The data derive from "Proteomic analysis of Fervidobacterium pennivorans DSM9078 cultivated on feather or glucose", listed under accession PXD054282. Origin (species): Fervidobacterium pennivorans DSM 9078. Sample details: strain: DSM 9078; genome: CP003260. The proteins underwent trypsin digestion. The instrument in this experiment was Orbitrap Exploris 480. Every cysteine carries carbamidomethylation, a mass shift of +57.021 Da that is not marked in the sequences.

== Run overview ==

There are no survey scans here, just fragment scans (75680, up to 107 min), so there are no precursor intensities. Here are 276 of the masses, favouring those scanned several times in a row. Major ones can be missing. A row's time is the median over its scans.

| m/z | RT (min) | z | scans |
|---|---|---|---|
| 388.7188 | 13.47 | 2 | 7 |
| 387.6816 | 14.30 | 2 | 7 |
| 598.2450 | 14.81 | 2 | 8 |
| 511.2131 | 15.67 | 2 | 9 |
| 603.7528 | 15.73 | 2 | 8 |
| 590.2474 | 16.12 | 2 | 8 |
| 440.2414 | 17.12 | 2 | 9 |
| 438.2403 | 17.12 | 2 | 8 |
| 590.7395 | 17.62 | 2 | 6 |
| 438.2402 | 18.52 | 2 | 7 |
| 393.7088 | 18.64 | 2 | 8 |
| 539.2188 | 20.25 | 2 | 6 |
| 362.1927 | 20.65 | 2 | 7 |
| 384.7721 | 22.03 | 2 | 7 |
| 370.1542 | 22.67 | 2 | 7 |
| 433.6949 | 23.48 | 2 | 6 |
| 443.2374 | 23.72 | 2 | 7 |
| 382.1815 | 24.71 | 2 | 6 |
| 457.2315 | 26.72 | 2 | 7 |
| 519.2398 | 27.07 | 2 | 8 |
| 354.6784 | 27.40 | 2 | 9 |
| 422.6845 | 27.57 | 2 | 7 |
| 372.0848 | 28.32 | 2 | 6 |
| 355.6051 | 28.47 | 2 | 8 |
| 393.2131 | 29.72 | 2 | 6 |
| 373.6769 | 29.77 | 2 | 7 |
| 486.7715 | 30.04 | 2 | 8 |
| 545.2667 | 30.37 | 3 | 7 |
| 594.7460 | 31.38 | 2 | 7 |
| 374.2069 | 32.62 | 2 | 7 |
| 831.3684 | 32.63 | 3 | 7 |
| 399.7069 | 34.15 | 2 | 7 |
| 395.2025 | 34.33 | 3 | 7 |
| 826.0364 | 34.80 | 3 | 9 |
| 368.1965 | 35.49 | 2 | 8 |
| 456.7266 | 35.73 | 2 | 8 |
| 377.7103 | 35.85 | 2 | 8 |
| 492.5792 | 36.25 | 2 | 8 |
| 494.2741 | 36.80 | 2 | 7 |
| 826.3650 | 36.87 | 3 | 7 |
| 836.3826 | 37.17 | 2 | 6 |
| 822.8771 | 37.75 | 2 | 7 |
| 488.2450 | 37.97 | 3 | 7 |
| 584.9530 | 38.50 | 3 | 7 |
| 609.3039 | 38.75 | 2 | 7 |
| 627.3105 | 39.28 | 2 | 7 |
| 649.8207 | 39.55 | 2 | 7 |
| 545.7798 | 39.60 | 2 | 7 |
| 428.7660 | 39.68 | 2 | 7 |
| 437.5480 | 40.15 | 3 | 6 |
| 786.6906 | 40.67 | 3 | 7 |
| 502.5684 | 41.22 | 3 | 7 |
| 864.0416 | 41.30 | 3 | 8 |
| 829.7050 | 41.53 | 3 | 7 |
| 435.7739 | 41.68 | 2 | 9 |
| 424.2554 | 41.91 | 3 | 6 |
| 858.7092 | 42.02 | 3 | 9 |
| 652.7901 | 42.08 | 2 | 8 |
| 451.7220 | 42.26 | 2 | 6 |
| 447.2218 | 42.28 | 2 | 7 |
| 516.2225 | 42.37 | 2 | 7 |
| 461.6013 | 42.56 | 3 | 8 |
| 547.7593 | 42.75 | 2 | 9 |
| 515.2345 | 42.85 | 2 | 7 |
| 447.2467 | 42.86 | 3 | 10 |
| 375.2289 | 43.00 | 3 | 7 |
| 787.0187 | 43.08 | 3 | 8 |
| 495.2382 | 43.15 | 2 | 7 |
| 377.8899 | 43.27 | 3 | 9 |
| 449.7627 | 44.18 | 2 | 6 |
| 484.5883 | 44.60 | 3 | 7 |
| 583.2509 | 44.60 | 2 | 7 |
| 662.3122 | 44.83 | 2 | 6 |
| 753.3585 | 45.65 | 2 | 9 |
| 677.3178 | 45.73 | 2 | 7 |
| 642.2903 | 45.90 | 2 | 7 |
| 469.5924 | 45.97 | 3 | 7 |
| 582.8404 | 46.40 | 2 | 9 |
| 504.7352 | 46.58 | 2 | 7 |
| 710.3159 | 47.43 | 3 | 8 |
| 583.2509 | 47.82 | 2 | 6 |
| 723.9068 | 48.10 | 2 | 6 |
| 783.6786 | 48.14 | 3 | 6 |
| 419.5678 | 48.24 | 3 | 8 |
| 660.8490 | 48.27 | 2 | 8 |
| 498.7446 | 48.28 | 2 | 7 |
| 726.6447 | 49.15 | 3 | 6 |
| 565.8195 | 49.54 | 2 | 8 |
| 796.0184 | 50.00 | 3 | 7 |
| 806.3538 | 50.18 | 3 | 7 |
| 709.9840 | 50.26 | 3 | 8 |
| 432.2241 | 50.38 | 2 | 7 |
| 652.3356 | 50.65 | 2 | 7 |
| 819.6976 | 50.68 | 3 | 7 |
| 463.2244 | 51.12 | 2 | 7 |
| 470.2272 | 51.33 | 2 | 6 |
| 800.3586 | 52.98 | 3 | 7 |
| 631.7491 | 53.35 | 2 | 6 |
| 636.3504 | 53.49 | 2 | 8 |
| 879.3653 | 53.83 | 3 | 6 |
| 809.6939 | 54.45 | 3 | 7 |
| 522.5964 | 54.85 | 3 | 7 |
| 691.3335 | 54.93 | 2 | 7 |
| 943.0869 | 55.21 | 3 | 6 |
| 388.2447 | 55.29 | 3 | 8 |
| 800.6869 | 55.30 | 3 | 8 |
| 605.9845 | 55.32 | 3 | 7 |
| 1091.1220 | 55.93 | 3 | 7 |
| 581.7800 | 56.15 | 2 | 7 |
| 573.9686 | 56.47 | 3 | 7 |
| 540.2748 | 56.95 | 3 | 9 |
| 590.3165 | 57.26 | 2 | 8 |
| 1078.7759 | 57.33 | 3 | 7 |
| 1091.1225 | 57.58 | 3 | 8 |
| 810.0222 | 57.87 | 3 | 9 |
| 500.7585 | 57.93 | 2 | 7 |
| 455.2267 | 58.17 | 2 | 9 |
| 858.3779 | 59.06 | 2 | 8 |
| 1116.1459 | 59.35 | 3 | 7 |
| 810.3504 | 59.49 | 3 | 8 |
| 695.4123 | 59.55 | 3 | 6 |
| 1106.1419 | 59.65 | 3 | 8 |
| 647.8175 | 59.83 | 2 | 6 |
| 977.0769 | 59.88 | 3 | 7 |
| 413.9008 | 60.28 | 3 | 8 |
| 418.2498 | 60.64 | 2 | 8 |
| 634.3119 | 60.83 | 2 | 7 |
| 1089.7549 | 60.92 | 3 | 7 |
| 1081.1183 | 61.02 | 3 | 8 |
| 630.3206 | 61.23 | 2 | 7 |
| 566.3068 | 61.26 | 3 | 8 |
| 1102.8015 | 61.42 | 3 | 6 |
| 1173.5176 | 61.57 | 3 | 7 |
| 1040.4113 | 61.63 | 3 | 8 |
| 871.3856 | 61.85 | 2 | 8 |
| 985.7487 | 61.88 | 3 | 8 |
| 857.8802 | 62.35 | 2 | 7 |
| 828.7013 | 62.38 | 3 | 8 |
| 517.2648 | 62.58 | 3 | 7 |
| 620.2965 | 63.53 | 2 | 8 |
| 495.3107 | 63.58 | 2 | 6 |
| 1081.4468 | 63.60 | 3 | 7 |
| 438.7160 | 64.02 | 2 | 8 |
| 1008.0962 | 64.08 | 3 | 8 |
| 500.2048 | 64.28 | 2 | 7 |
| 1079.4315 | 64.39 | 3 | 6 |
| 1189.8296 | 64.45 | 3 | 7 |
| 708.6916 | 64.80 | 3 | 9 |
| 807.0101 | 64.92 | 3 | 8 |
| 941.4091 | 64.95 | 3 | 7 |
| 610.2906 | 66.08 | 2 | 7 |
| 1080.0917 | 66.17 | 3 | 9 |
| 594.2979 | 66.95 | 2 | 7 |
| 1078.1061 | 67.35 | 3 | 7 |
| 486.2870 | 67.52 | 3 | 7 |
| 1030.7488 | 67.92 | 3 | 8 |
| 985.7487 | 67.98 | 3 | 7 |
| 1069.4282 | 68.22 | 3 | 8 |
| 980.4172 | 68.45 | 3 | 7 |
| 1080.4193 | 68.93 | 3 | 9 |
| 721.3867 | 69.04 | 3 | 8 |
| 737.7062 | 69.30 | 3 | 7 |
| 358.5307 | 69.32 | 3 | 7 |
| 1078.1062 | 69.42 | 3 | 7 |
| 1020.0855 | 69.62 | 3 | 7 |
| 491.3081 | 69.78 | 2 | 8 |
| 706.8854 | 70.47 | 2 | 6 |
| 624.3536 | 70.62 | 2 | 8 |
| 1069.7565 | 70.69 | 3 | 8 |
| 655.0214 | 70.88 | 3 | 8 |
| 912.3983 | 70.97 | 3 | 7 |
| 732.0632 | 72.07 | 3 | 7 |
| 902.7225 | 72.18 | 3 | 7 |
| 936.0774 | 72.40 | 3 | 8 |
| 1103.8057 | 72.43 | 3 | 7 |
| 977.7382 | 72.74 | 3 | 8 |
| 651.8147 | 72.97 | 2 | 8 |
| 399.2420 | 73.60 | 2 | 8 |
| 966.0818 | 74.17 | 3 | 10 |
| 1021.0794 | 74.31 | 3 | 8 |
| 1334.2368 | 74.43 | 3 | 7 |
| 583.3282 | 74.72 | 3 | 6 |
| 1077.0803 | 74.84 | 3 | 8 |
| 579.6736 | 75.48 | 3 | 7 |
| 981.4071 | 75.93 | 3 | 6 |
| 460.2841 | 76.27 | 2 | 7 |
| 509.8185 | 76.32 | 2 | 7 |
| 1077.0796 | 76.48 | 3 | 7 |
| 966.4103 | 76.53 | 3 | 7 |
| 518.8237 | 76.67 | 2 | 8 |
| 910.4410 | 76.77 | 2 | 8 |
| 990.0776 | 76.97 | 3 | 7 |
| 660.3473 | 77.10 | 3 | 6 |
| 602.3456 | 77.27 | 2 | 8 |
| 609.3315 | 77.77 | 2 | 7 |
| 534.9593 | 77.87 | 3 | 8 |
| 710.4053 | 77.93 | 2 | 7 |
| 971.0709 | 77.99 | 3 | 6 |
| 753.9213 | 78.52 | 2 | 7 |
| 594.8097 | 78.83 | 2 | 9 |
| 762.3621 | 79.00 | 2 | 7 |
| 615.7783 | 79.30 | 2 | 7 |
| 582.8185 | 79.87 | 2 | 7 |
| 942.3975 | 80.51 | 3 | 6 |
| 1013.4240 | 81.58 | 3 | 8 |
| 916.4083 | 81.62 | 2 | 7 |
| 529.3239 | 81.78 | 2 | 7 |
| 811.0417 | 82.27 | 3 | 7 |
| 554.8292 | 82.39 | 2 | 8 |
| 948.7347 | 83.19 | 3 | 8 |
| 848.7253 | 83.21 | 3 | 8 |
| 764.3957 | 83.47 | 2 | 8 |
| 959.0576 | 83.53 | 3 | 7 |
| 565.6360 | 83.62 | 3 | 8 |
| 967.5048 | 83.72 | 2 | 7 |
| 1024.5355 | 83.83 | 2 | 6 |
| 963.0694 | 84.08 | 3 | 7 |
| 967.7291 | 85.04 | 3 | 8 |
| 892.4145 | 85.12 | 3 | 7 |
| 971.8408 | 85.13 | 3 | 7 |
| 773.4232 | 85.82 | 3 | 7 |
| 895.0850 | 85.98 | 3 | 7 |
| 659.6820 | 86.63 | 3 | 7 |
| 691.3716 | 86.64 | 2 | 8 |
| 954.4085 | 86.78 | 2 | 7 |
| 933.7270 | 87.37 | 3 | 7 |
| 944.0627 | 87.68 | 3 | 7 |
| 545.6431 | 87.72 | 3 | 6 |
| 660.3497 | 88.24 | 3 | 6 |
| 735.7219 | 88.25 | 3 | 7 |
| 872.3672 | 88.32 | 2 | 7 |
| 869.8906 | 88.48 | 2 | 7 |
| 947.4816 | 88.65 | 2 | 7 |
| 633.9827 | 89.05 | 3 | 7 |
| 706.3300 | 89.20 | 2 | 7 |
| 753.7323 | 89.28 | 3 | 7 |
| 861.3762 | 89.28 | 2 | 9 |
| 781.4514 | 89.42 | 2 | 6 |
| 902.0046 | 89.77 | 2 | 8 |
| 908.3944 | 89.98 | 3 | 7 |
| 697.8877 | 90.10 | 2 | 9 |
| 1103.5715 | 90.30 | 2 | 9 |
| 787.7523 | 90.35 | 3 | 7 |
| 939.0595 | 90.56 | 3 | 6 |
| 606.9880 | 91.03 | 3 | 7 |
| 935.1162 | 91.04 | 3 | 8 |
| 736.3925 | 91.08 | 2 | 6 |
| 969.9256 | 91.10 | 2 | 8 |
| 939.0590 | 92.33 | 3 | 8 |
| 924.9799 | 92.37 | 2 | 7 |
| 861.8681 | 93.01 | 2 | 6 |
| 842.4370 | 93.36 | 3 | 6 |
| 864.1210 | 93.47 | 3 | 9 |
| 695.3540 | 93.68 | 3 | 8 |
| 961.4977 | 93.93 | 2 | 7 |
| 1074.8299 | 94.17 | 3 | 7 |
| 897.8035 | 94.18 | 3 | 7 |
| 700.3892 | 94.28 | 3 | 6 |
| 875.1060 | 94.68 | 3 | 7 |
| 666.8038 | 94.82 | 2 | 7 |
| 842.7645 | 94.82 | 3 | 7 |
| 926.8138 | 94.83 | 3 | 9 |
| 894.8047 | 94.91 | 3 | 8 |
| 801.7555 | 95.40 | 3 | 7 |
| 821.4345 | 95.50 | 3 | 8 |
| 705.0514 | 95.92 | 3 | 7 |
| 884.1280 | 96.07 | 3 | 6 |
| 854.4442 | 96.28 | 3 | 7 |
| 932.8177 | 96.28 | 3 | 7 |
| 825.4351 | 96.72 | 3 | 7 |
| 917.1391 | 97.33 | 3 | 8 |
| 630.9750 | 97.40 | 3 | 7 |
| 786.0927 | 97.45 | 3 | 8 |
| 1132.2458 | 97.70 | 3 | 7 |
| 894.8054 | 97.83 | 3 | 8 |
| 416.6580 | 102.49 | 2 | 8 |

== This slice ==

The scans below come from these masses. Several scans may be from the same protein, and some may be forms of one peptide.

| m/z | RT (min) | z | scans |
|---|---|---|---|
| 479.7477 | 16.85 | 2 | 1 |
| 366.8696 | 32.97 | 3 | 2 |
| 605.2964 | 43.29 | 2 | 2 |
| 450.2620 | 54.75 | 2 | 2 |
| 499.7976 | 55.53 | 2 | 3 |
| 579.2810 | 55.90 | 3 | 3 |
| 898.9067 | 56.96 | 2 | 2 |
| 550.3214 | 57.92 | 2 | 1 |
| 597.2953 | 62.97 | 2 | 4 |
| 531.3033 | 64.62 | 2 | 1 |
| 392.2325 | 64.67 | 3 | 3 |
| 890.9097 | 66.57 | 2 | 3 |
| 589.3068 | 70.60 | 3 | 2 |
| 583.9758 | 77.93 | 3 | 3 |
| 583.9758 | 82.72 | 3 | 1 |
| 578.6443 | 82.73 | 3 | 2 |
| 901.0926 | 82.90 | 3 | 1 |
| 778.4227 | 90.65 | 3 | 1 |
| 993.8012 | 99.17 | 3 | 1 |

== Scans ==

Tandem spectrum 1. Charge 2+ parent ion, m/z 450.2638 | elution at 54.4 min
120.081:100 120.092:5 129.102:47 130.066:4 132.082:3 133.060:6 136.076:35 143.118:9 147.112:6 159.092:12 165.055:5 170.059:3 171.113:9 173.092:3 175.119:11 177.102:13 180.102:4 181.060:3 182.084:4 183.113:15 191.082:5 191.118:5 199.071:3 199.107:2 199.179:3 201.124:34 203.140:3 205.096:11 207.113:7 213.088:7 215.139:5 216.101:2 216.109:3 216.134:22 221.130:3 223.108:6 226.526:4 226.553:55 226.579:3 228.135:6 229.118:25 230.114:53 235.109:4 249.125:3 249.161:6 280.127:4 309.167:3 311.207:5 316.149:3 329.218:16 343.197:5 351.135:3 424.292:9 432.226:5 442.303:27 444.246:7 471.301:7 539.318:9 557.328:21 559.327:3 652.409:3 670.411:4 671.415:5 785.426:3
Interpreted peaks: y2 230.114, a2 201.124, LSKI internal 442.303, b2 229.118, b5 557.328, LSK internal 329.218, b5-H2O 539.318, y2-NH3 213.088, DLSK internal 444.246, y1 133.060, y6 671.415, LSK-H2O internal 311.207, y3 343.197, b6 670.411, DLS internal 316.149, b6-H2O 652.409
Peptide: LDLSKIPN (firm)
Source protein: Spermidine/putrescine-binding periplasmic protein (Ferpe_1698, H9UE12)

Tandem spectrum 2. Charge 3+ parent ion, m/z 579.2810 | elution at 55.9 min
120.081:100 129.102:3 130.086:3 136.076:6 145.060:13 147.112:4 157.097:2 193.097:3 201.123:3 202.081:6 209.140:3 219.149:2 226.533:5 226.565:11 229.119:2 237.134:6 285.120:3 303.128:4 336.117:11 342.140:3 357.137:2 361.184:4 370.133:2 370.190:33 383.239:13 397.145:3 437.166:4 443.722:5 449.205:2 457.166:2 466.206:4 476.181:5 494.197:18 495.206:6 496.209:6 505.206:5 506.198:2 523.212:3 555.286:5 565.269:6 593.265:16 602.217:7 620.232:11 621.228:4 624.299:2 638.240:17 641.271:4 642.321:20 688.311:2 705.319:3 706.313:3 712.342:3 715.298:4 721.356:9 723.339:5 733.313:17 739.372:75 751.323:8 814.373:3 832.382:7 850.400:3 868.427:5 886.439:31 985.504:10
Interpreted peaks: immonium F 120.081, y7 739.372, y7^2 370.190, y8 886.439, y6 642.321, PSGDH internal 494.197, b7 638.240, b8-H2O 733.313, PSGDHV internal 593.265, y3 383.239, b2 145.060, b7-H2O 620.232, GYD internal 336.117, y9 985.504, y7-H2O 721.356, b8 751.323, b9-H2O 832.382, immonium Y 136.076, b3 202.081, HV internal 237.134, y8^2 443.722, y8-H2O 868.427, b6-H2O 505.206, y5 555.286, TGYD internal 437.166, y1 147.112, b4 303.128, y7-H2O^2 361.184, y1-H2O 129.102, DI-CO internal 201.123, b5-H2O 342.140, b6 523.212, b4-H2O 285.120, HV-CO internal 209.140, SGDH internal 397.145, y1-NH3 130.086, GYDI internal 449.205, PSGD internal 357.137, DI internal 229.119
Peptide: SGGTGYDIVFPSGDHVK (firm)
Source protein: Spermidine/putrescine-binding periplasmic protein (Ferpe_1698, H9UE12)

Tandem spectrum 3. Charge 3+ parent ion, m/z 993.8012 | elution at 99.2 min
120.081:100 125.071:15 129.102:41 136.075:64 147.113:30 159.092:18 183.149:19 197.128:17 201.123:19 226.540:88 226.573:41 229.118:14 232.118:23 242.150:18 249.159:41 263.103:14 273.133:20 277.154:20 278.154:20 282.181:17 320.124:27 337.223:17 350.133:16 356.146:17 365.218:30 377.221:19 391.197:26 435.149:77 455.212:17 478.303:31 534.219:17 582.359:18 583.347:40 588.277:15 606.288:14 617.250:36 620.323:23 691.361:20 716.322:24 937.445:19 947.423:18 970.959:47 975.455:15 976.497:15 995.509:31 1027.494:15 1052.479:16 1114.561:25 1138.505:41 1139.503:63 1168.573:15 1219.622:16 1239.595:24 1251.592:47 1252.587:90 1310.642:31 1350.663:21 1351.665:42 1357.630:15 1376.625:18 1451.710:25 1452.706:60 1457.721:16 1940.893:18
Interpreted peaks: immonium F 120.081, immonium Y 136.075, y15^2 970.959, y1-H2O 129.102, a2 249.159, y1 147.113, b3 391.197, b2 277.154, y15 1940.893, b11-H2O 1376.625, immonium W 159.092, PEEV internal 455.212, PEE internal 356.146, ADY internal 350.133, y16^2 1027.494
Peptide: IYNWADYIPEEVIQQFEKEYNCK (tentative)
Source protein: Spermidine/putrescine-binding periplasmic protein (Ferpe_1698, H9UE12), if the peptide is right

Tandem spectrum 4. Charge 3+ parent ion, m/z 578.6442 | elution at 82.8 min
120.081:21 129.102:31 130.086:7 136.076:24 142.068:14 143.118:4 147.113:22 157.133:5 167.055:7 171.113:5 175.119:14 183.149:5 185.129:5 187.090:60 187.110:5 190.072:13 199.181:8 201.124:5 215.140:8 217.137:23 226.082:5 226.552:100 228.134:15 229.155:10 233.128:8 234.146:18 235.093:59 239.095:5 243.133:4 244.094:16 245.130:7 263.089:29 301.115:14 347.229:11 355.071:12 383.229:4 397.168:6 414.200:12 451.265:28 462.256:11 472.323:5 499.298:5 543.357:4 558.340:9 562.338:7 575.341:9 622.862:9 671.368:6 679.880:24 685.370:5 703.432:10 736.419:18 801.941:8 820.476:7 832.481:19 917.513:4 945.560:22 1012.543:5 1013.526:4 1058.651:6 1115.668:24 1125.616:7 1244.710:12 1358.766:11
Interpreted peaks: a2 235.093, y1-H2O 129.102, b2 263.089, y10 1115.668, y12^2 679.880, y8 945.560, y1 147.113, y7 832.481, y2 234.146, y13^2 736.419, NEG internal 301.115, INEG internal 414.200, y11 1244.710, y12 1358.766, y4 462.256, y3 347.229, y6 703.432, y10^2 558.340, y11^2 622.862, y5 575.341, y14^2 801.941, y1-NH3 130.086, y12-NH3^2 671.368, y9 1058.651
Peptide: MMINEGLLEKLDLSK (firm)
Source protein: Spermidine/putrescine-binding periplasmic protein (Ferpe_1698, H9UE12)

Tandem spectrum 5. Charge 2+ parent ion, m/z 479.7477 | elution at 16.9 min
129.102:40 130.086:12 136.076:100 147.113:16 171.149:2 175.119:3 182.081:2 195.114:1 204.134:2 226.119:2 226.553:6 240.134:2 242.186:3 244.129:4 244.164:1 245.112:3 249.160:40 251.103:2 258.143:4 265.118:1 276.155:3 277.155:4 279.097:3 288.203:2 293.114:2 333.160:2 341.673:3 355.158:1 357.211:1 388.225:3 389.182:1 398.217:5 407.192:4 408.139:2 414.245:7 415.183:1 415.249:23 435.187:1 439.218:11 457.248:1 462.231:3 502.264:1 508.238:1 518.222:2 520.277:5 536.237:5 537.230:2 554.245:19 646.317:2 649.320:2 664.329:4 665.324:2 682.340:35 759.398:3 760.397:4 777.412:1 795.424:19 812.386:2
Interpreted peaks: immonium Y 136.076, y1-H2O 129.102, a2 249.160, y5 682.340, y4 554.245, y6 795.424, y1 147.113, y1-NH3 130.086, y3 439.218, y6^2 398.217, y4-H2O 536.237, b4 520.277, KD internal 244.129, y5-H2O 664.329, b2 277.155, y2-H2O 258.143, KDY internal 407.192, y5^2 341.673, y2 276.155, LK internal 242.186, DY internal 279.097, b3-NH3 388.225, DY-CO internal 251.103, y5-NH3^2 333.160, b5-H2O 665.324, YE internal 293.114, DYE internal 408.139, b6 812.386, LKD internal 357.211, YE-CO internal 265.118, y6-H2O 777.412, b4-H2O 502.264
Peptide: YLKDYEK (firm)
Source protein: Spermidine/putrescine-binding periplasmic protein (Ferpe_1698, H9UE12)

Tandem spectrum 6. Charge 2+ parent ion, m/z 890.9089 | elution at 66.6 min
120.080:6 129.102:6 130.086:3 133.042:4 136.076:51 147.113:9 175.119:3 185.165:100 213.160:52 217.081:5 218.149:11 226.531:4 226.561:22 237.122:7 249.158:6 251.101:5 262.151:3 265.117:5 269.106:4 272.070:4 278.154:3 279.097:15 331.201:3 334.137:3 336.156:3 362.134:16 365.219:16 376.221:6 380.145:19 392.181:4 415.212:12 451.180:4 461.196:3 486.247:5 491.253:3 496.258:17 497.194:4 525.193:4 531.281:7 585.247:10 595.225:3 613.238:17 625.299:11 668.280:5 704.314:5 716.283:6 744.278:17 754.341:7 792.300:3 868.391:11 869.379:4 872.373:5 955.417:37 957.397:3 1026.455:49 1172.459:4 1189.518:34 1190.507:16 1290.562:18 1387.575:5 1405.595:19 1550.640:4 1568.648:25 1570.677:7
Interpreted peaks: a2 185.165, b2 213.160, immonium Y 136.076, y9 1026.455, y8 955.417, y10 1189.518, y13 1568.648, y12 1405.595, YDT internal 380.145, y11 1290.562, y4 496.258, YDT-H2O internal 362.134, y3 365.219, YD internal 279.097, y2 218.149, y7 868.391, y5 625.299, y1 147.113, y6 754.341, TY-CO internal 237.122, y1-H2O 129.102, immonium F 120.080, b3 376.221, DT internal 217.081, TY internal 265.117, YD-CO internal 251.101, y12-H2O 1387.575, DTYA internal 451.180, IYD internal 392.181, y13-H2O 1550.640, TYA internal 336.156, b4 491.253, y1-NH3 130.086
Peptide: VIYDTYASNEEMFAK (firm)
Source protein: Spermidine/putrescine-binding periplasmic protein (Ferpe_1698, H9UE12)

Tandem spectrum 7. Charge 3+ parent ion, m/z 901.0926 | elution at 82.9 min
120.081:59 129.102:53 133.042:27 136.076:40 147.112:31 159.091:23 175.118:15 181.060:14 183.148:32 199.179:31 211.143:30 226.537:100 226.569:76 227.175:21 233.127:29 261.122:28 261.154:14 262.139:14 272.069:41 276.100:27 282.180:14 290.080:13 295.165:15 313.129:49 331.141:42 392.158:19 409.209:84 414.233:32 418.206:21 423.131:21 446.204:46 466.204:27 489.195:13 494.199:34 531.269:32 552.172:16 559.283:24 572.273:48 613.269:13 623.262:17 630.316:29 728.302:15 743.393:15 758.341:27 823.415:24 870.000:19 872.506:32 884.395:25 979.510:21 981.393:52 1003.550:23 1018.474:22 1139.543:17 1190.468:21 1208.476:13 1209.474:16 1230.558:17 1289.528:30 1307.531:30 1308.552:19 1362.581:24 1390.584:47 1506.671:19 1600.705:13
Interpreted peaks: y1-H2O 129.102, immonium Y 136.076, y9 872.506, y1 147.112, b11 1307.531, b11-H2O 1289.528, y11-NH3^2 559.283, y10 1003.550, b10-H2O 1190.468, b10 iso1 1209.474, y2 261.154, b10 1208.476
Peptide: TTYDPNHEYSVPYMMGATGLIVNK (good)
Source protein: Spermidine/putrescine-binding periplasmic protein (Ferpe_1698, H9UE12)

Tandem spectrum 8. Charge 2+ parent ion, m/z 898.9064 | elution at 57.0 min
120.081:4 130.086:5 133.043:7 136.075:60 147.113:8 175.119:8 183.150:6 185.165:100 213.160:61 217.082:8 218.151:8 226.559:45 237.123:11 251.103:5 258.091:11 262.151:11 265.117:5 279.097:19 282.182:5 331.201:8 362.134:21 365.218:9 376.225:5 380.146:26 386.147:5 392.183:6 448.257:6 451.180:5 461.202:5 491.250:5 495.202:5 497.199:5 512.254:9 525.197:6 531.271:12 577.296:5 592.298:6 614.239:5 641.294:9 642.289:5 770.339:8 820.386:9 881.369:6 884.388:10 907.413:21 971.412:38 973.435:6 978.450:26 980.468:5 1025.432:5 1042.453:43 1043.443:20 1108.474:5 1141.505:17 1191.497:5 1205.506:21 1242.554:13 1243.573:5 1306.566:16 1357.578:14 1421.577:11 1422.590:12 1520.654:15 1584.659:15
Against scan 6, the neutral mass is about 15.99 Da heavier. The peaks in common include that scan's b2, b3, b4, y1, y2 and y3. Moved by the same mass: that scan's y4 to 512.254, y5 to 641.294, y6 to 770.339, y7 to 884.388, y8 to 971.412.
Interpreted peaks: a2 185.165, b2 213.160, immonium Y 136.075, y9 1042.453, y8 971.412, YDT internal 380.146, y9-CH4SO 978.450, YDT-H2O internal 362.134, y10 1205.506, y8-CH4SO 907.413, YD internal 279.097, y11 1306.566, y13 1584.659, y13-CH4SO 1520.654, y12 iso1 1422.590, y12 1421.577, TY-CO internal 237.123, y7 884.388, y4 512.254, y5 641.294, y3 365.218, y7-CH4SO 820.386, y6 770.339, DT internal 217.082, y1 147.113, y2 218.151, IYD internal 392.183, b5 592.298, y4-CH4SO 448.257, DTYA internal 451.180, y5-CH4SO 577.296, b3 376.225, b4 491.250, y1-NH3 130.086, TY internal 265.117, YD-CO internal 251.103, y9-NH3 1025.432, immonium F 120.081
Peptide: VIYDTYASNEEM(+15.99)FAK (firm)
Source protein: Spermidine/putrescine-binding periplasmic protein (Ferpe_1698, H9UE12)

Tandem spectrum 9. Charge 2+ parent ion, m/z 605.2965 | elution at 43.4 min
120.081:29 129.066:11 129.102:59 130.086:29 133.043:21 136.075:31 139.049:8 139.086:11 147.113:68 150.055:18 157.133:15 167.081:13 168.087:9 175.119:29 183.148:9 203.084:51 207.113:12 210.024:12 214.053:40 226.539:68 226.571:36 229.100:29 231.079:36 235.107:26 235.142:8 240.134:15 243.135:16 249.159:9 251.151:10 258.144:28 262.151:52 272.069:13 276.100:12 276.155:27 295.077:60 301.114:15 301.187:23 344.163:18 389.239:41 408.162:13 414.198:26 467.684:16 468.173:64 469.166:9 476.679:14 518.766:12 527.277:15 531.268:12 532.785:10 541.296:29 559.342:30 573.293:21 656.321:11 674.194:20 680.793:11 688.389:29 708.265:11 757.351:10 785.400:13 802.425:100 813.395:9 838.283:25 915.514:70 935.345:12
Interpreted peaks: y7 802.425, y8 915.514, y1 147.113, b2 295.077, y1-H2O 129.102, y3 389.239, b2-CH4SO 231.079, y5 559.342, y6 688.389, y1-NH3 130.086, y2-H2O 258.144, y2 276.155, INEG internal 414.198, precursor-CH4SO^2 573.293, b3-CH4SO 344.163, NEG internal 301.114, y7-NH3 785.400, b3 408.162, b6 708.265, b7-CH4SO 757.351
Peptide: M(+15.99)M(+15.99)INEGLLEK (firm)
Source protein: Spermidine/putrescine-binding periplasmic protein (Ferpe_1698, H9UE12)

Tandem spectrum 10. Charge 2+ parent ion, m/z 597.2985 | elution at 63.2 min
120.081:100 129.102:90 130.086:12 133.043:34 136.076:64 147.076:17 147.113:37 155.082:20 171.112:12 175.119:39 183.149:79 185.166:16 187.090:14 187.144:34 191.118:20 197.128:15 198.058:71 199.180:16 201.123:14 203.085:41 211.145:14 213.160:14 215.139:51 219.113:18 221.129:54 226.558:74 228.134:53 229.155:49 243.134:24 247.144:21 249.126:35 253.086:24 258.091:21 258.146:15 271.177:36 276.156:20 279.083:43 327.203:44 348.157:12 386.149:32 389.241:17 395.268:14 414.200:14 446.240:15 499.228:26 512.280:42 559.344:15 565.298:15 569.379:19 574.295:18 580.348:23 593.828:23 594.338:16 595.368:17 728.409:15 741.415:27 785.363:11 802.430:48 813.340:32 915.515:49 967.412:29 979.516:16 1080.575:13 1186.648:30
Interpreted peaks: y1-H2O 129.102, y8 915.515, y7 802.430, b2 279.083, y1 147.113, y2 276.156, y3 389.241, precursor-CH4SO^2 565.298, y2-H2O 258.146, y5 559.344, y1-NH3 130.086
Peptide: MM(+15.99)INEGLLEK (tentative); M(+15.99)MINEGLLEK (tentative)
The peaks do not settle the modification site.
Source protein: Spermidine/putrescine-binding periplasmic protein (Ferpe_1698, H9UE12)

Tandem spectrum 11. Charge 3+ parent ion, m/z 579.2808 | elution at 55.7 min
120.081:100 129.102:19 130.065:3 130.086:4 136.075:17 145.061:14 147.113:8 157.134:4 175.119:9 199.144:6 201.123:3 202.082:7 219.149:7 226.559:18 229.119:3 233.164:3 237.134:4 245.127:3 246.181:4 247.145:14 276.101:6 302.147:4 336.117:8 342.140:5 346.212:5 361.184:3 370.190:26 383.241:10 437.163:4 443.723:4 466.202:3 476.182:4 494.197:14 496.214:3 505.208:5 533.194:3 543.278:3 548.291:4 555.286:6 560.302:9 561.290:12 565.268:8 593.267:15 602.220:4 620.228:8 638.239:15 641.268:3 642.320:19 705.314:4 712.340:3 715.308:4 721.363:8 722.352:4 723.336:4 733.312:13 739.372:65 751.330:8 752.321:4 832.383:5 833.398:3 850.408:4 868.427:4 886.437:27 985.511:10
Same precursor as scan 2 and at about the same time. Shared peaks include that scan's y3, y5, y6, y7, y7^2, y8, y8^2 and y9.
Interpreted peaks: immonium F 120.081, y7 739.372, y8 886.437, y7^2 370.190, y1-H2O 129.102, y6 642.320, immonium Y 136.075, b7 638.239, PSGDHV internal 593.267, VF internal 247.145, b2 145.061, PSGDH internal 494.197, b8-H2O 733.312, y9 985.511, y3 383.241, b7-H2O 620.228, y7-H2O 721.363, GYD internal 336.117, b8 751.330, y1 147.113, b3 202.082, VF-CO internal 219.149, y5 555.286, b6-H2O 505.208, b5-H2O 342.140, b9-H2O 832.383, y8^2 443.723, HV internal 237.134, y1-NH3 130.086, y8-H2O 868.427, y2 246.181, y7-NH3 722.352, y7-H2O^2 361.184, DI internal 229.119, DI-CO internal 201.123, FP internal 245.127
Peptide: SGGTGYDIVFPSGDHVK (firm)
Source protein: Spermidine/putrescine-binding periplasmic protein (Ferpe_1698, H9UE12)

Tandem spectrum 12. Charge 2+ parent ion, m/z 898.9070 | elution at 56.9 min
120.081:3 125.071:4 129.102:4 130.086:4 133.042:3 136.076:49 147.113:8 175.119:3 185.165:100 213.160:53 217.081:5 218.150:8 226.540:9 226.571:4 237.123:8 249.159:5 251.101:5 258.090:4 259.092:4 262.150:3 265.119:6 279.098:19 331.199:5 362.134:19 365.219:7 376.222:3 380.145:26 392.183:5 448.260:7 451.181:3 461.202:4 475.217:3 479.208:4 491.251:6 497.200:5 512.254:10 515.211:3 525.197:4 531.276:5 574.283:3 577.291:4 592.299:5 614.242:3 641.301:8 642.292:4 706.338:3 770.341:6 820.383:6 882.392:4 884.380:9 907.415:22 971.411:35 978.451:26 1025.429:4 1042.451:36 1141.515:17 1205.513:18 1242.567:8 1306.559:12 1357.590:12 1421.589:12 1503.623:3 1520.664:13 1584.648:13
Same precursor as scan 8 and at about the same time. Shared peaks include that scan's y6, y7, y8, y9, y10, y11, y12 and y13.
Interpreted peaks: a2 185.165, b2 213.160, immonium Y 136.076, y9 1042.451, y8 971.411, y9-CH4SO 978.451, YDT internal 380.145, y8-CH4SO 907.415, YDT-H2O internal 362.134, YD internal 279.098, y10 1205.513, y10-CH4SO 1141.515, y13 1584.648, y12-CH4SO 1357.590, y11 1306.559, y12 1421.589, y4 512.254, y7 884.380, TY-CO internal 237.123, y1 147.113, y11-CH4SO 1242.567, y5 641.301, y2 218.150, y3 365.219, TY internal 265.119, y7-CH4SO 820.383, b4 491.251, y6 770.341, b5 592.299, IYD internal 392.183, DT internal 217.081, YD-CO internal 251.101, y9-NH3 1025.429, y1-H2O 129.102, y1-NH3 130.086, EE internal 259.092, b5-H2O 574.283, DTYA internal 451.181, immonium F 120.081, y6-CH4SO 706.338, b3 376.222
Peptide: VIYDTYASNEEM(+15.99)FAK (firm)
Source protein: Spermidine/putrescine-binding periplasmic protein (Ferpe_1698, H9UE12)

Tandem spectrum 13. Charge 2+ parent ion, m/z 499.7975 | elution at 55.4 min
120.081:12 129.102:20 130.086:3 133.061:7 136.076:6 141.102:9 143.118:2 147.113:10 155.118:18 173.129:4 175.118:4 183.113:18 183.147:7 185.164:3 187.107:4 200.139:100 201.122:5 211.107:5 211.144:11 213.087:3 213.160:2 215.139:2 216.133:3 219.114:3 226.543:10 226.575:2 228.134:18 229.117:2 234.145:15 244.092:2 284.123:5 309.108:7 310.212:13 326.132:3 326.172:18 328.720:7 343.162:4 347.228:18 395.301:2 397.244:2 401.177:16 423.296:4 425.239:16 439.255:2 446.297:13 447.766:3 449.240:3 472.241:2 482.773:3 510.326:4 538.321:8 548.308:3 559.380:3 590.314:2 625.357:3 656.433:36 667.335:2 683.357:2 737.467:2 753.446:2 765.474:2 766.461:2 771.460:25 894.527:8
Interpreted peaks: a2 200.139, y6 656.433, y7 771.460, y1-H2O 129.102, IDP internal 326.172, y3 347.228, b2 228.134, LS-H2O internal 183.113, DPIV internal 425.239, y2 234.145, y4 446.297, PIV internal 310.212, PI internal 211.144, y1 147.113, y6^2 328.720, PI-CO internal 183.147, b2-NH3 211.107, LS internal 201.122, PIVLS internal 510.326, PIVL internal 423.296, b3 343.162, LS-CO internal 173.129, y2-H2O 216.133, DP internal 213.087, y5 559.380, b3-NH3 326.132, IV-CO internal 185.164, y1-NH3 130.086, ID internal 229.117, y4-NH3^2 215.139, IV internal 213.160, y7-H2O 753.446, IDPI internal 439.255
Peptide: NIDPIVLSK (firm)
Source protein: Spermidine/putrescine-binding periplasmic protein (Ferpe_1698, H9UE12)

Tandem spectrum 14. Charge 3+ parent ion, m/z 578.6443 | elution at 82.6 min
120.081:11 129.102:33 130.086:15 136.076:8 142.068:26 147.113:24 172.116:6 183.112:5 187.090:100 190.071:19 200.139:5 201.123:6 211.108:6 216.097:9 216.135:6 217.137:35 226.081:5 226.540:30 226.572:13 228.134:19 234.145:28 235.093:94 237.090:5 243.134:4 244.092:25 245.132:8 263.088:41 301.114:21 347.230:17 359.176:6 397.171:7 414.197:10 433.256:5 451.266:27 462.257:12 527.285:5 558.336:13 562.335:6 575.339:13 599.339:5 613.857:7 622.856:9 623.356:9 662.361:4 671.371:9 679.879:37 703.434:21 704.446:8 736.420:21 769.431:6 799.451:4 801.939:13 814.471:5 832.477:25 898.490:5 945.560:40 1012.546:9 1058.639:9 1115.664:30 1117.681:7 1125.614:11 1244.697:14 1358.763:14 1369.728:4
The same precursor as scan 4 and at about the same time. Recurring here: scan 4's y9, y10, y10^2, y11, y11^2, y12^2, y13^2 and y14^2.
Interpreted peaks: a2 235.093, b2 263.088, y8 945.560, y12^2 679.879, MI-CO internal 217.137, y1-H2O 129.102, y10 1115.664, y2 234.145, NE internal 244.092, y7 832.477, y1 147.113, y13^2 736.420, NEG internal 301.114, y6 703.434, IN internal 228.134, y3 347.230, y1-NH3 130.086, y11 1244.697, y5 575.339, y10^2 558.336, y14^2 801.939, y4 462.257, INEG internal 414.197, NE-CO internal 216.097, y9 1058.639, y11^2 iso1 623.356, y11^2 622.856, y12-NH3^2 671.371, MI internal 245.132, y11-H2O^2 613.857, MIN internal 359.176, LS internal 201.123, y2-H2O 216.135, LS-H2O internal 183.112, NE-H2O internal 226.081, IN-CO internal 200.139, y7-H2O 814.471, LE internal 243.134
Peptide: MMINEGLLEKLDLSK (firm)
Source protein: Spermidine/putrescine-binding periplasmic protein (Ferpe_1698, H9UE12)

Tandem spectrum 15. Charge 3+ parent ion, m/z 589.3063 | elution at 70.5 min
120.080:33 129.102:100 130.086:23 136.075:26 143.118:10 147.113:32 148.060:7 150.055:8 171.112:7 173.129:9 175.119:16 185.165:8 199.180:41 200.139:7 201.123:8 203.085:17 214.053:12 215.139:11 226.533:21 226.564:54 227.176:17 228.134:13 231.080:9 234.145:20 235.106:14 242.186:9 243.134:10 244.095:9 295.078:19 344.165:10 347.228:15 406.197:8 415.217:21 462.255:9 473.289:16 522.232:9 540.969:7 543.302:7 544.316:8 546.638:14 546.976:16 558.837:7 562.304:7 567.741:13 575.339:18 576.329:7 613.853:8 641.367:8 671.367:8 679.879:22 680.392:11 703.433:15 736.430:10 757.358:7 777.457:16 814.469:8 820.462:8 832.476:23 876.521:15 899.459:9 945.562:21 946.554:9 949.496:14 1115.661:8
Compared with scan 14, this peptide measures about 31.99 Da heavier. The peaks in common include that scan's y3, y4, y5, y6, y7, y8, y10 and y12^2. Moved by the same mass: scan 14's b2 to 295.078.
Interpreted peaks: y1-H2O 129.102, y1 147.113, y7 832.476, y1-NH3 130.086, y12^2 679.879, y8 945.562, y2 234.145, b2 295.078, y5 575.339, y8^2 473.289, y3 347.228, y6 703.433, b3-CH4SO 344.165, y4 462.255, b2-CH4SO 231.080, y11-H2O^2 613.853, y7-H2O 814.469, y12-NH3^2 671.367, y10 1115.661, b7-CH4SO 757.358
Peptide: M(+15.99)M(+15.99)INEGLLEKLDLSK (firm)
Source protein: Spermidine/putrescine-binding periplasmic protein (Ferpe_1698, H9UE12)

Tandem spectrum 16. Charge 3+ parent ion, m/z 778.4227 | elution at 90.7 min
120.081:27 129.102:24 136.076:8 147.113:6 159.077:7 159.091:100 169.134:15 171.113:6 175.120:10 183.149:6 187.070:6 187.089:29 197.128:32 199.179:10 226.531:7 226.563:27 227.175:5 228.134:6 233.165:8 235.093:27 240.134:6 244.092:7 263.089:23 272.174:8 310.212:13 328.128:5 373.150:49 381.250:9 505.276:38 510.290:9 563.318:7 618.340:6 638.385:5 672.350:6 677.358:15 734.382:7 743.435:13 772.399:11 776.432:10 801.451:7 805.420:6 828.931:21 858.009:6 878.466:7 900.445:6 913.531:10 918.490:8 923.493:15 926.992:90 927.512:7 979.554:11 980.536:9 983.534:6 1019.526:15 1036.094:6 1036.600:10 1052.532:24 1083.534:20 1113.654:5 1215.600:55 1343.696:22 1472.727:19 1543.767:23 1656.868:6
Against scan 14, the neutral mass is about 599.34 Da heavier. Recurring here: scan 14's b2 and y1. Moved by the same mass, divided by the ion's charge: scan 14's y10^2 to 858.009 (y15^2 here), y12^2 to 979.554 (y17^2 here), y13^2 to 1036.094 (y18^2 here).
Interpreted peaks: y4 505.276, immonium F 120.081, a2 235.093, y1-H2O 129.102, b2 263.089, y17^2 979.554, y16-H2O^2 913.531, y18^2 iso1 1036.600, y15^2 858.009, y18^2 1036.094, y1 147.113
Peptide: MMINEGLLEKLDLSKIPNFK (good)
Source protein: Spermidine/putrescine-binding periplasmic protein (Ferpe_1698, H9UE12)

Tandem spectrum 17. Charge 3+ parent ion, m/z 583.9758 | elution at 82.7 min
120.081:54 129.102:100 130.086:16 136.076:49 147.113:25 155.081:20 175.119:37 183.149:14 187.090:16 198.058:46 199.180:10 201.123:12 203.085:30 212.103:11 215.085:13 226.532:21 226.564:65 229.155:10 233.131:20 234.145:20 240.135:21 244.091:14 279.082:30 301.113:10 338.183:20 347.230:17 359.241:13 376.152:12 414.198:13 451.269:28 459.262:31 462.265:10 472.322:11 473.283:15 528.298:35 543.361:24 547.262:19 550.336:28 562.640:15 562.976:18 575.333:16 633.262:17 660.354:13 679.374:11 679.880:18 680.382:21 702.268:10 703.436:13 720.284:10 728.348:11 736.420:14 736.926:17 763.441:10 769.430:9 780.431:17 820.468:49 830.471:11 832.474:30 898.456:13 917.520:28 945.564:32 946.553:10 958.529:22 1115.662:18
Interpreted peaks: y1-H2O 129.102, y8 945.564, b2 279.082, y7 832.474, y1 147.113, y12^2 iso1 680.382, y2 234.145, y12^2 679.880, y10 1115.662, precursor-CH4SO^3 iso1 562.976, y3 347.230, y13^2 iso1 736.926, y5 575.333, y1-NH3 130.086, y8^2 473.283, precursor-CH4SO^3 562.640, y13^2 736.420, b2-CH4SO 215.085, y6 703.436
Peptide: M(+15.99)MINEGLLEKLDLSK (tentative); MM(+15.99)INEGLLEKLDLSK (tentative)
The peaks do not settle the modification site.
Source protein: Spermidine/putrescine-binding periplasmic protein (Ferpe_1698, H9UE12)

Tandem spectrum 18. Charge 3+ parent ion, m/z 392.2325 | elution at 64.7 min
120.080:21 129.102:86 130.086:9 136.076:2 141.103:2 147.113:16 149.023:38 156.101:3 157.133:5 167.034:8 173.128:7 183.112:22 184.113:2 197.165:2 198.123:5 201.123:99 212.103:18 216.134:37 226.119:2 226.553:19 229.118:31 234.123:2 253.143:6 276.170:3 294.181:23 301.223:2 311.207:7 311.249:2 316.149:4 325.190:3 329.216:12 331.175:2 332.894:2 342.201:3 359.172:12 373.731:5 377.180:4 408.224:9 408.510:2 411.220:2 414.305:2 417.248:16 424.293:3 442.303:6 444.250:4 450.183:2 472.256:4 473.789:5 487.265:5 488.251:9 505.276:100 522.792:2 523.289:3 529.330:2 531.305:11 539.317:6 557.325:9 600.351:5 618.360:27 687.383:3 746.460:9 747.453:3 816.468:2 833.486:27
Relative to scan 1, this peptide measures about 275.16 Da heavier. Recurring here: that scan's b2 and b5. Moved by the same mass: that scan's y1 to 408.224 (y3 here), y2 to 505.276 (y4 here), y3 to 618.360 (y5 here).
Interpreted peaks: y4 505.276, a2 201.123, y1-H2O 129.102, SK internal 216.134, b2 229.118, y5 618.360, y7 833.486, y2 294.181, immonium F 120.080, PN internal 212.103, y7^2 417.248, y1 147.113, LSK internal 329.216, PNF internal 359.172, y9^2 531.305, y1-NH3 130.086, y6 746.460, b5 557.325, y3 408.224, y4-NH3 488.251, LSK-H2O internal 311.207, LSKI internal 442.303, y4^2 253.143, b5-H2O 539.317, y6^2 373.731, SK-H2O internal 198.123, y4-H2O 487.265, y8^2 473.789, IPNF internal 472.256, DLS internal 316.149, y2-H2O 276.170, b3 342.201, y7-NH3 816.468, y9-NH3^2 522.792, a5 529.330, b4-H2O 411.220
Peptide: LDLSKIPNFK (firm)
Source protein: Spermidine/putrescine-binding periplasmic protein (Ferpe_1698, H9UE12)

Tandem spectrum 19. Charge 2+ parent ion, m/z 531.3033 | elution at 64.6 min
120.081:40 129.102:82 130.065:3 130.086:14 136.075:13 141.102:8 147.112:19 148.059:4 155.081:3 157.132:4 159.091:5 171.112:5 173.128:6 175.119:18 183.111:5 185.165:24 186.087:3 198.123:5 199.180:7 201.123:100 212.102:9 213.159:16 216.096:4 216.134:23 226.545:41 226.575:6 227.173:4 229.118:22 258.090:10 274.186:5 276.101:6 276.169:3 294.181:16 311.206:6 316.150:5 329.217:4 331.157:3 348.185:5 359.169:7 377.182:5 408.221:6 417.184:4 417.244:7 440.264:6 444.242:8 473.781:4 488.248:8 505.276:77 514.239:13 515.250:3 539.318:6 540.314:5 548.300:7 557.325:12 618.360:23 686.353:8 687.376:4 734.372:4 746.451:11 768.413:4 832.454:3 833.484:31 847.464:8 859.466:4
Against scan 18, this peptide measures about 113.08 Da lighter. The peaks in common include that scan's y2, y3, y4, y5, y6, y7, y7^2 and y8^2. Moved by the same mass: that scan's b3 to 229.118 (b2 here), b5 to 444.242 (b4 here).
Interpreted peaks: a2 201.123, y1-H2O 129.102, y4 505.276, immonium F 120.081, y7 833.484, y5 618.360, SK internal 216.134, b2 229.118, y1 147.112, y2 294.181, y1-NH3 130.086, b5 557.325, y6 746.451, PN internal 212.102, b4 444.242, y4-NH3 488.248, PNF internal 359.169, y7^2 417.244, b5-H2O 539.318, y3 408.221, LSK-H2O internal 311.206, b3 316.150, SK-H2O internal 198.123, LSK internal 329.217, b7 768.413, y8^2 473.781, y2-H2O 276.169
Peptide: DLSKIPNFK (firm)
Source protein: Spermidine/putrescine-binding periplasmic protein (Ferpe_1698, H9UE12)

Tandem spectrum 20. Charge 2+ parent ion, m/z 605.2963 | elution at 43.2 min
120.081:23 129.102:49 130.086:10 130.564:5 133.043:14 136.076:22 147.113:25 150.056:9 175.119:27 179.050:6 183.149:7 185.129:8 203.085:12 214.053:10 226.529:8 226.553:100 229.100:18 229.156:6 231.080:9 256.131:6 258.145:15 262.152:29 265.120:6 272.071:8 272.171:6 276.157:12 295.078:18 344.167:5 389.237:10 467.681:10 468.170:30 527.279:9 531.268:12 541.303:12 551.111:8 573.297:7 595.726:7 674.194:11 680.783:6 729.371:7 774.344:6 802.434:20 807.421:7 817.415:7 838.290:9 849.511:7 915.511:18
The same precursor as scan 9 and at about the same time. The peaks in common include that scan's b2, y1, y2, y3, y7 and y8.
Interpreted peaks: y1-H2O 129.102, y1 147.113, y7 802.434, b2 295.078, y8 915.511, y2-H2O 258.145, y2 276.157, y3 389.237, y1-NH3 130.086, b2-CH4SO 231.080, precursor-CH4SO^2 573.297, b3-CH4SO 344.167
Peptide: M(+15.99)M(+15.99)INEGLLEK (firm)
Source protein: Spermidine/putrescine-binding periplasmic protein (Ferpe_1698, H9UE12)

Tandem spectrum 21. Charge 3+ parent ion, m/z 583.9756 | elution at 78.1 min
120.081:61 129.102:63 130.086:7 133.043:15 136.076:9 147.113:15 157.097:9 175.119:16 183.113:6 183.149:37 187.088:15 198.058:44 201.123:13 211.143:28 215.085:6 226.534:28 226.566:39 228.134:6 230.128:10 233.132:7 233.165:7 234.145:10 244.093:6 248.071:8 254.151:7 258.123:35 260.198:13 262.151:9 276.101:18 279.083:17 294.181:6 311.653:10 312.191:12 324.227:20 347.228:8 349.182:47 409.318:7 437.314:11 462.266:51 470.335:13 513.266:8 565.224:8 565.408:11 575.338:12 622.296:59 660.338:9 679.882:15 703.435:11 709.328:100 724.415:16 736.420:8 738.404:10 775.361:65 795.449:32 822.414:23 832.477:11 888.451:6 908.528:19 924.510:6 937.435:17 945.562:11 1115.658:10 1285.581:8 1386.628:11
Against scan 15, the neutral mass is about 15.99 Da lighter. Shared peaks include that scan's y2, y3, y5, y6, y7, y8, y10 and y12^2. Shifted by that mass: scan 15's b2 to 279.083.
Interpreted peaks: y1-H2O 129.102, b2 279.083, y1 147.113, y12^2 679.882, y5 575.338, y8 945.562, y6 703.435, y7 832.477, y10 1115.658, y2 234.145, y3 347.228, y13^2 736.420, y1-NH3 130.086, b2-CH4SO 215.085
Peptide: MM(+15.99)INEGLLEKLDLSK (tentative); M(+15.99)MINEGLLEKLDLSK (speculative)
The peaks do not settle the modification site.
Source protein: Spermidine/putrescine-binding periplasmic protein (Ferpe_1698, H9UE12)

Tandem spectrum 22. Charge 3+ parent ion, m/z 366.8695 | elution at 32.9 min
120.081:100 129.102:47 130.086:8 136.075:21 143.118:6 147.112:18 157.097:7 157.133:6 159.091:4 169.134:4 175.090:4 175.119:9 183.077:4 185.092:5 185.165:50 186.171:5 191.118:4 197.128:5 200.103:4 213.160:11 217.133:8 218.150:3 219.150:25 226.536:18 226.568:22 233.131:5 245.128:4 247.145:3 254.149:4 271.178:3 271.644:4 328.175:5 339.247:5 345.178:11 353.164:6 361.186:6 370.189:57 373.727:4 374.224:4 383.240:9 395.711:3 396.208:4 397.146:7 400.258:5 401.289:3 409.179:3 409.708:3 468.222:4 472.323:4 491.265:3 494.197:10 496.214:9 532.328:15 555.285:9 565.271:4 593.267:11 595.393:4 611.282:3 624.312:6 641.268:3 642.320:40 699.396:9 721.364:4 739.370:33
Relative to scan 11, this peptide measures about 637.23 Da lighter. The peaks in common include scan 11's y1, y3, y5, y6, y7 and y7^2.
Interpreted peaks: immonium F 120.081, y7^2 370.189, a2 185.165, y1-H2O 129.102, y6 642.320, y7 739.370, VF-CO internal 219.150, y1 147.112, b2 213.160, PSGDHV internal 593.267, PSGDH internal 494.197, y3 383.240, y5 555.285, y1-NH3 130.086, FP-CO internal 217.133, PS-CO internal 157.097, SGDH internal 397.146, y6-H2O 624.312, y7-H2O^2 361.186, PS internal 185.092, FP internal 245.128, y7-H2O 721.364, VF internal 247.145, GDHV internal 409.179
Peptide: IVFPSGDHVK (firm)
Source protein: Spermidine/putrescine-binding periplasmic protein (Ferpe_1698, H9UE12)

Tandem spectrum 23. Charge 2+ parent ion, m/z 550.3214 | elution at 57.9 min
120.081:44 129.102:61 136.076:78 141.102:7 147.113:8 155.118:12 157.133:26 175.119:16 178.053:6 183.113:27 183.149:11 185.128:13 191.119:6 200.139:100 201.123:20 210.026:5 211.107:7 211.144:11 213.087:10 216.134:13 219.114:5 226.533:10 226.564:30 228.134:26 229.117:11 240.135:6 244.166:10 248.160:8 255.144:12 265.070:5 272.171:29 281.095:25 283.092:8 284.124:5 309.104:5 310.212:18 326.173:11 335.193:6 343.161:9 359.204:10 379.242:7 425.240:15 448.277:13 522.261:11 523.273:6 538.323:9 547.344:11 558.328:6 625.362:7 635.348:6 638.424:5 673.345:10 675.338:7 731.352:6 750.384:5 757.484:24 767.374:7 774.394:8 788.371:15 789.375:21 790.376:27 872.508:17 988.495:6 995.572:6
Against scan 13, the neutral mass is about 101.05 Da heavier. Shared peaks include scan 13's b2 and b3. Shifted by that mass: scan 13's y1 to 248.160 (y2 here), y2 to 335.193 (y3 here), y3 to 448.277 (y4 here), y4 to 547.344 (y5 here), y6 to 757.484 (y7 here).
Interpreted peaks: a2 200.139, b2 228.134, y7 757.484, PIV internal 310.212, y8 872.508, DPIV internal 425.240, y4 448.277, IDP internal 326.173, y5 547.344, b3 343.161, y2 248.160, b2-NH3 211.107, y7^2 379.242, y3 335.193, PIVLSK internal 638.424
Peptide: NIDPIVLSKT (firm)
Source protein: Spermidine/putrescine-binding periplasmic protein (Ferpe_1698, H9UE12)

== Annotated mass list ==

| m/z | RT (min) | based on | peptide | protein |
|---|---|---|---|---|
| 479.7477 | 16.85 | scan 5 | YLKDYEK | Spermidine/putrescine-binding periplasmic protein (H9UE12) |
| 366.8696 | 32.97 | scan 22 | IVFPSGDHVK | Spermidine/putrescine-binding periplasmic protein (H9UE12) |
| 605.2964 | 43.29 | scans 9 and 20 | M(+15.99)M(+15.99)INEGLLEK | Spermidine/putrescine-binding periplasmic protein (H9UE12) |
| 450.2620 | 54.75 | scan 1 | LDLSKIPN | Spermidine/putrescine-binding periplasmic protein (H9UE12) |
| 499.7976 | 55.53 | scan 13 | NIDPIVLSK | Spermidine/putrescine-binding periplasmic protein (H9UE12) |
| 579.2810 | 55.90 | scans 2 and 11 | SGGTGYDIVFPSGDHVK | Spermidine/putrescine-binding periplasmic protein (H9UE12) |
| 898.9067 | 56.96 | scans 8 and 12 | VIYDTYASNEEM(+15.99)FAK | Spermidine/putrescine-binding periplasmic protein (H9UE12) |
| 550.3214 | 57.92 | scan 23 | NIDPIVLSKT | Spermidine/putrescine-binding periplasmic protein (H9UE12) |
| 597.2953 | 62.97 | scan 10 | MM(+15.99)INEGLLEK (site uncertain) | Spermidine/putrescine-binding periplasmic protein (H9UE12) |
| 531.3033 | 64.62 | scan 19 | DLSKIPNFK | Spermidine/putrescine-binding periplasmic protein (H9UE12) |
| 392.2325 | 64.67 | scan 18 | LDLSKIPNFK | Spermidine/putrescine-binding periplasmic protein (H9UE12) |
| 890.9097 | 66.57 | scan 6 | VIYDTYASNEEMFAK | Spermidine/putrescine-binding periplasmic protein (H9UE12) |
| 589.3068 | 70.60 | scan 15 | M(+15.99)M(+15.99)INEGLLEKLDLSK | Spermidine/putrescine-binding periplasmic protein (H9UE12) |
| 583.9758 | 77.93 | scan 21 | MM(+15.99)INEGLLEKLDLSK (site uncertain) | Spermidine/putrescine-binding periplasmic protein (H9UE12) |
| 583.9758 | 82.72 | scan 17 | M(+15.99)MINEGLLEKLDLSK (site uncertain) | Spermidine/putrescine-binding periplasmic protein (H9UE12) |
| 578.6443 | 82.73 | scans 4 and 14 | MMINEGLLEKLDLSK | Spermidine/putrescine-binding periplasmic protein (H9UE12) |
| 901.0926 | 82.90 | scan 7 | TTYDPNHEYSVPYMMGATGLIVNK | Spermidine/putrescine-binding periplasmic protein (H9UE12) |
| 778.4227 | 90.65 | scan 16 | MMINEGLLEKLDLSKIPNFK | Spermidine/putrescine-binding periplasmic protein (H9UE12) |
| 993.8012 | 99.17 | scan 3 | IYNWADYIPEEVIQQFEKEYNCK (uncertain) | Spermidine/putrescine-binding periplasmic protein (H9UE12), if the peptide is right |

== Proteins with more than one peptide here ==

- Scans 1, 2, 4, 5, 6, 7, 8, 9, 10, 11, 12, 13, 14, 15, 16, 17, 18, 19, 20, 21, 22 and 23: 13 peptides of Spermidine/putrescine-binding periplasmic protein (Ferpe_1698, H9UE12). These scans cover residues 54-68, 71-140 and 142-148 of its 341 residues. Scan 3 may belong here too.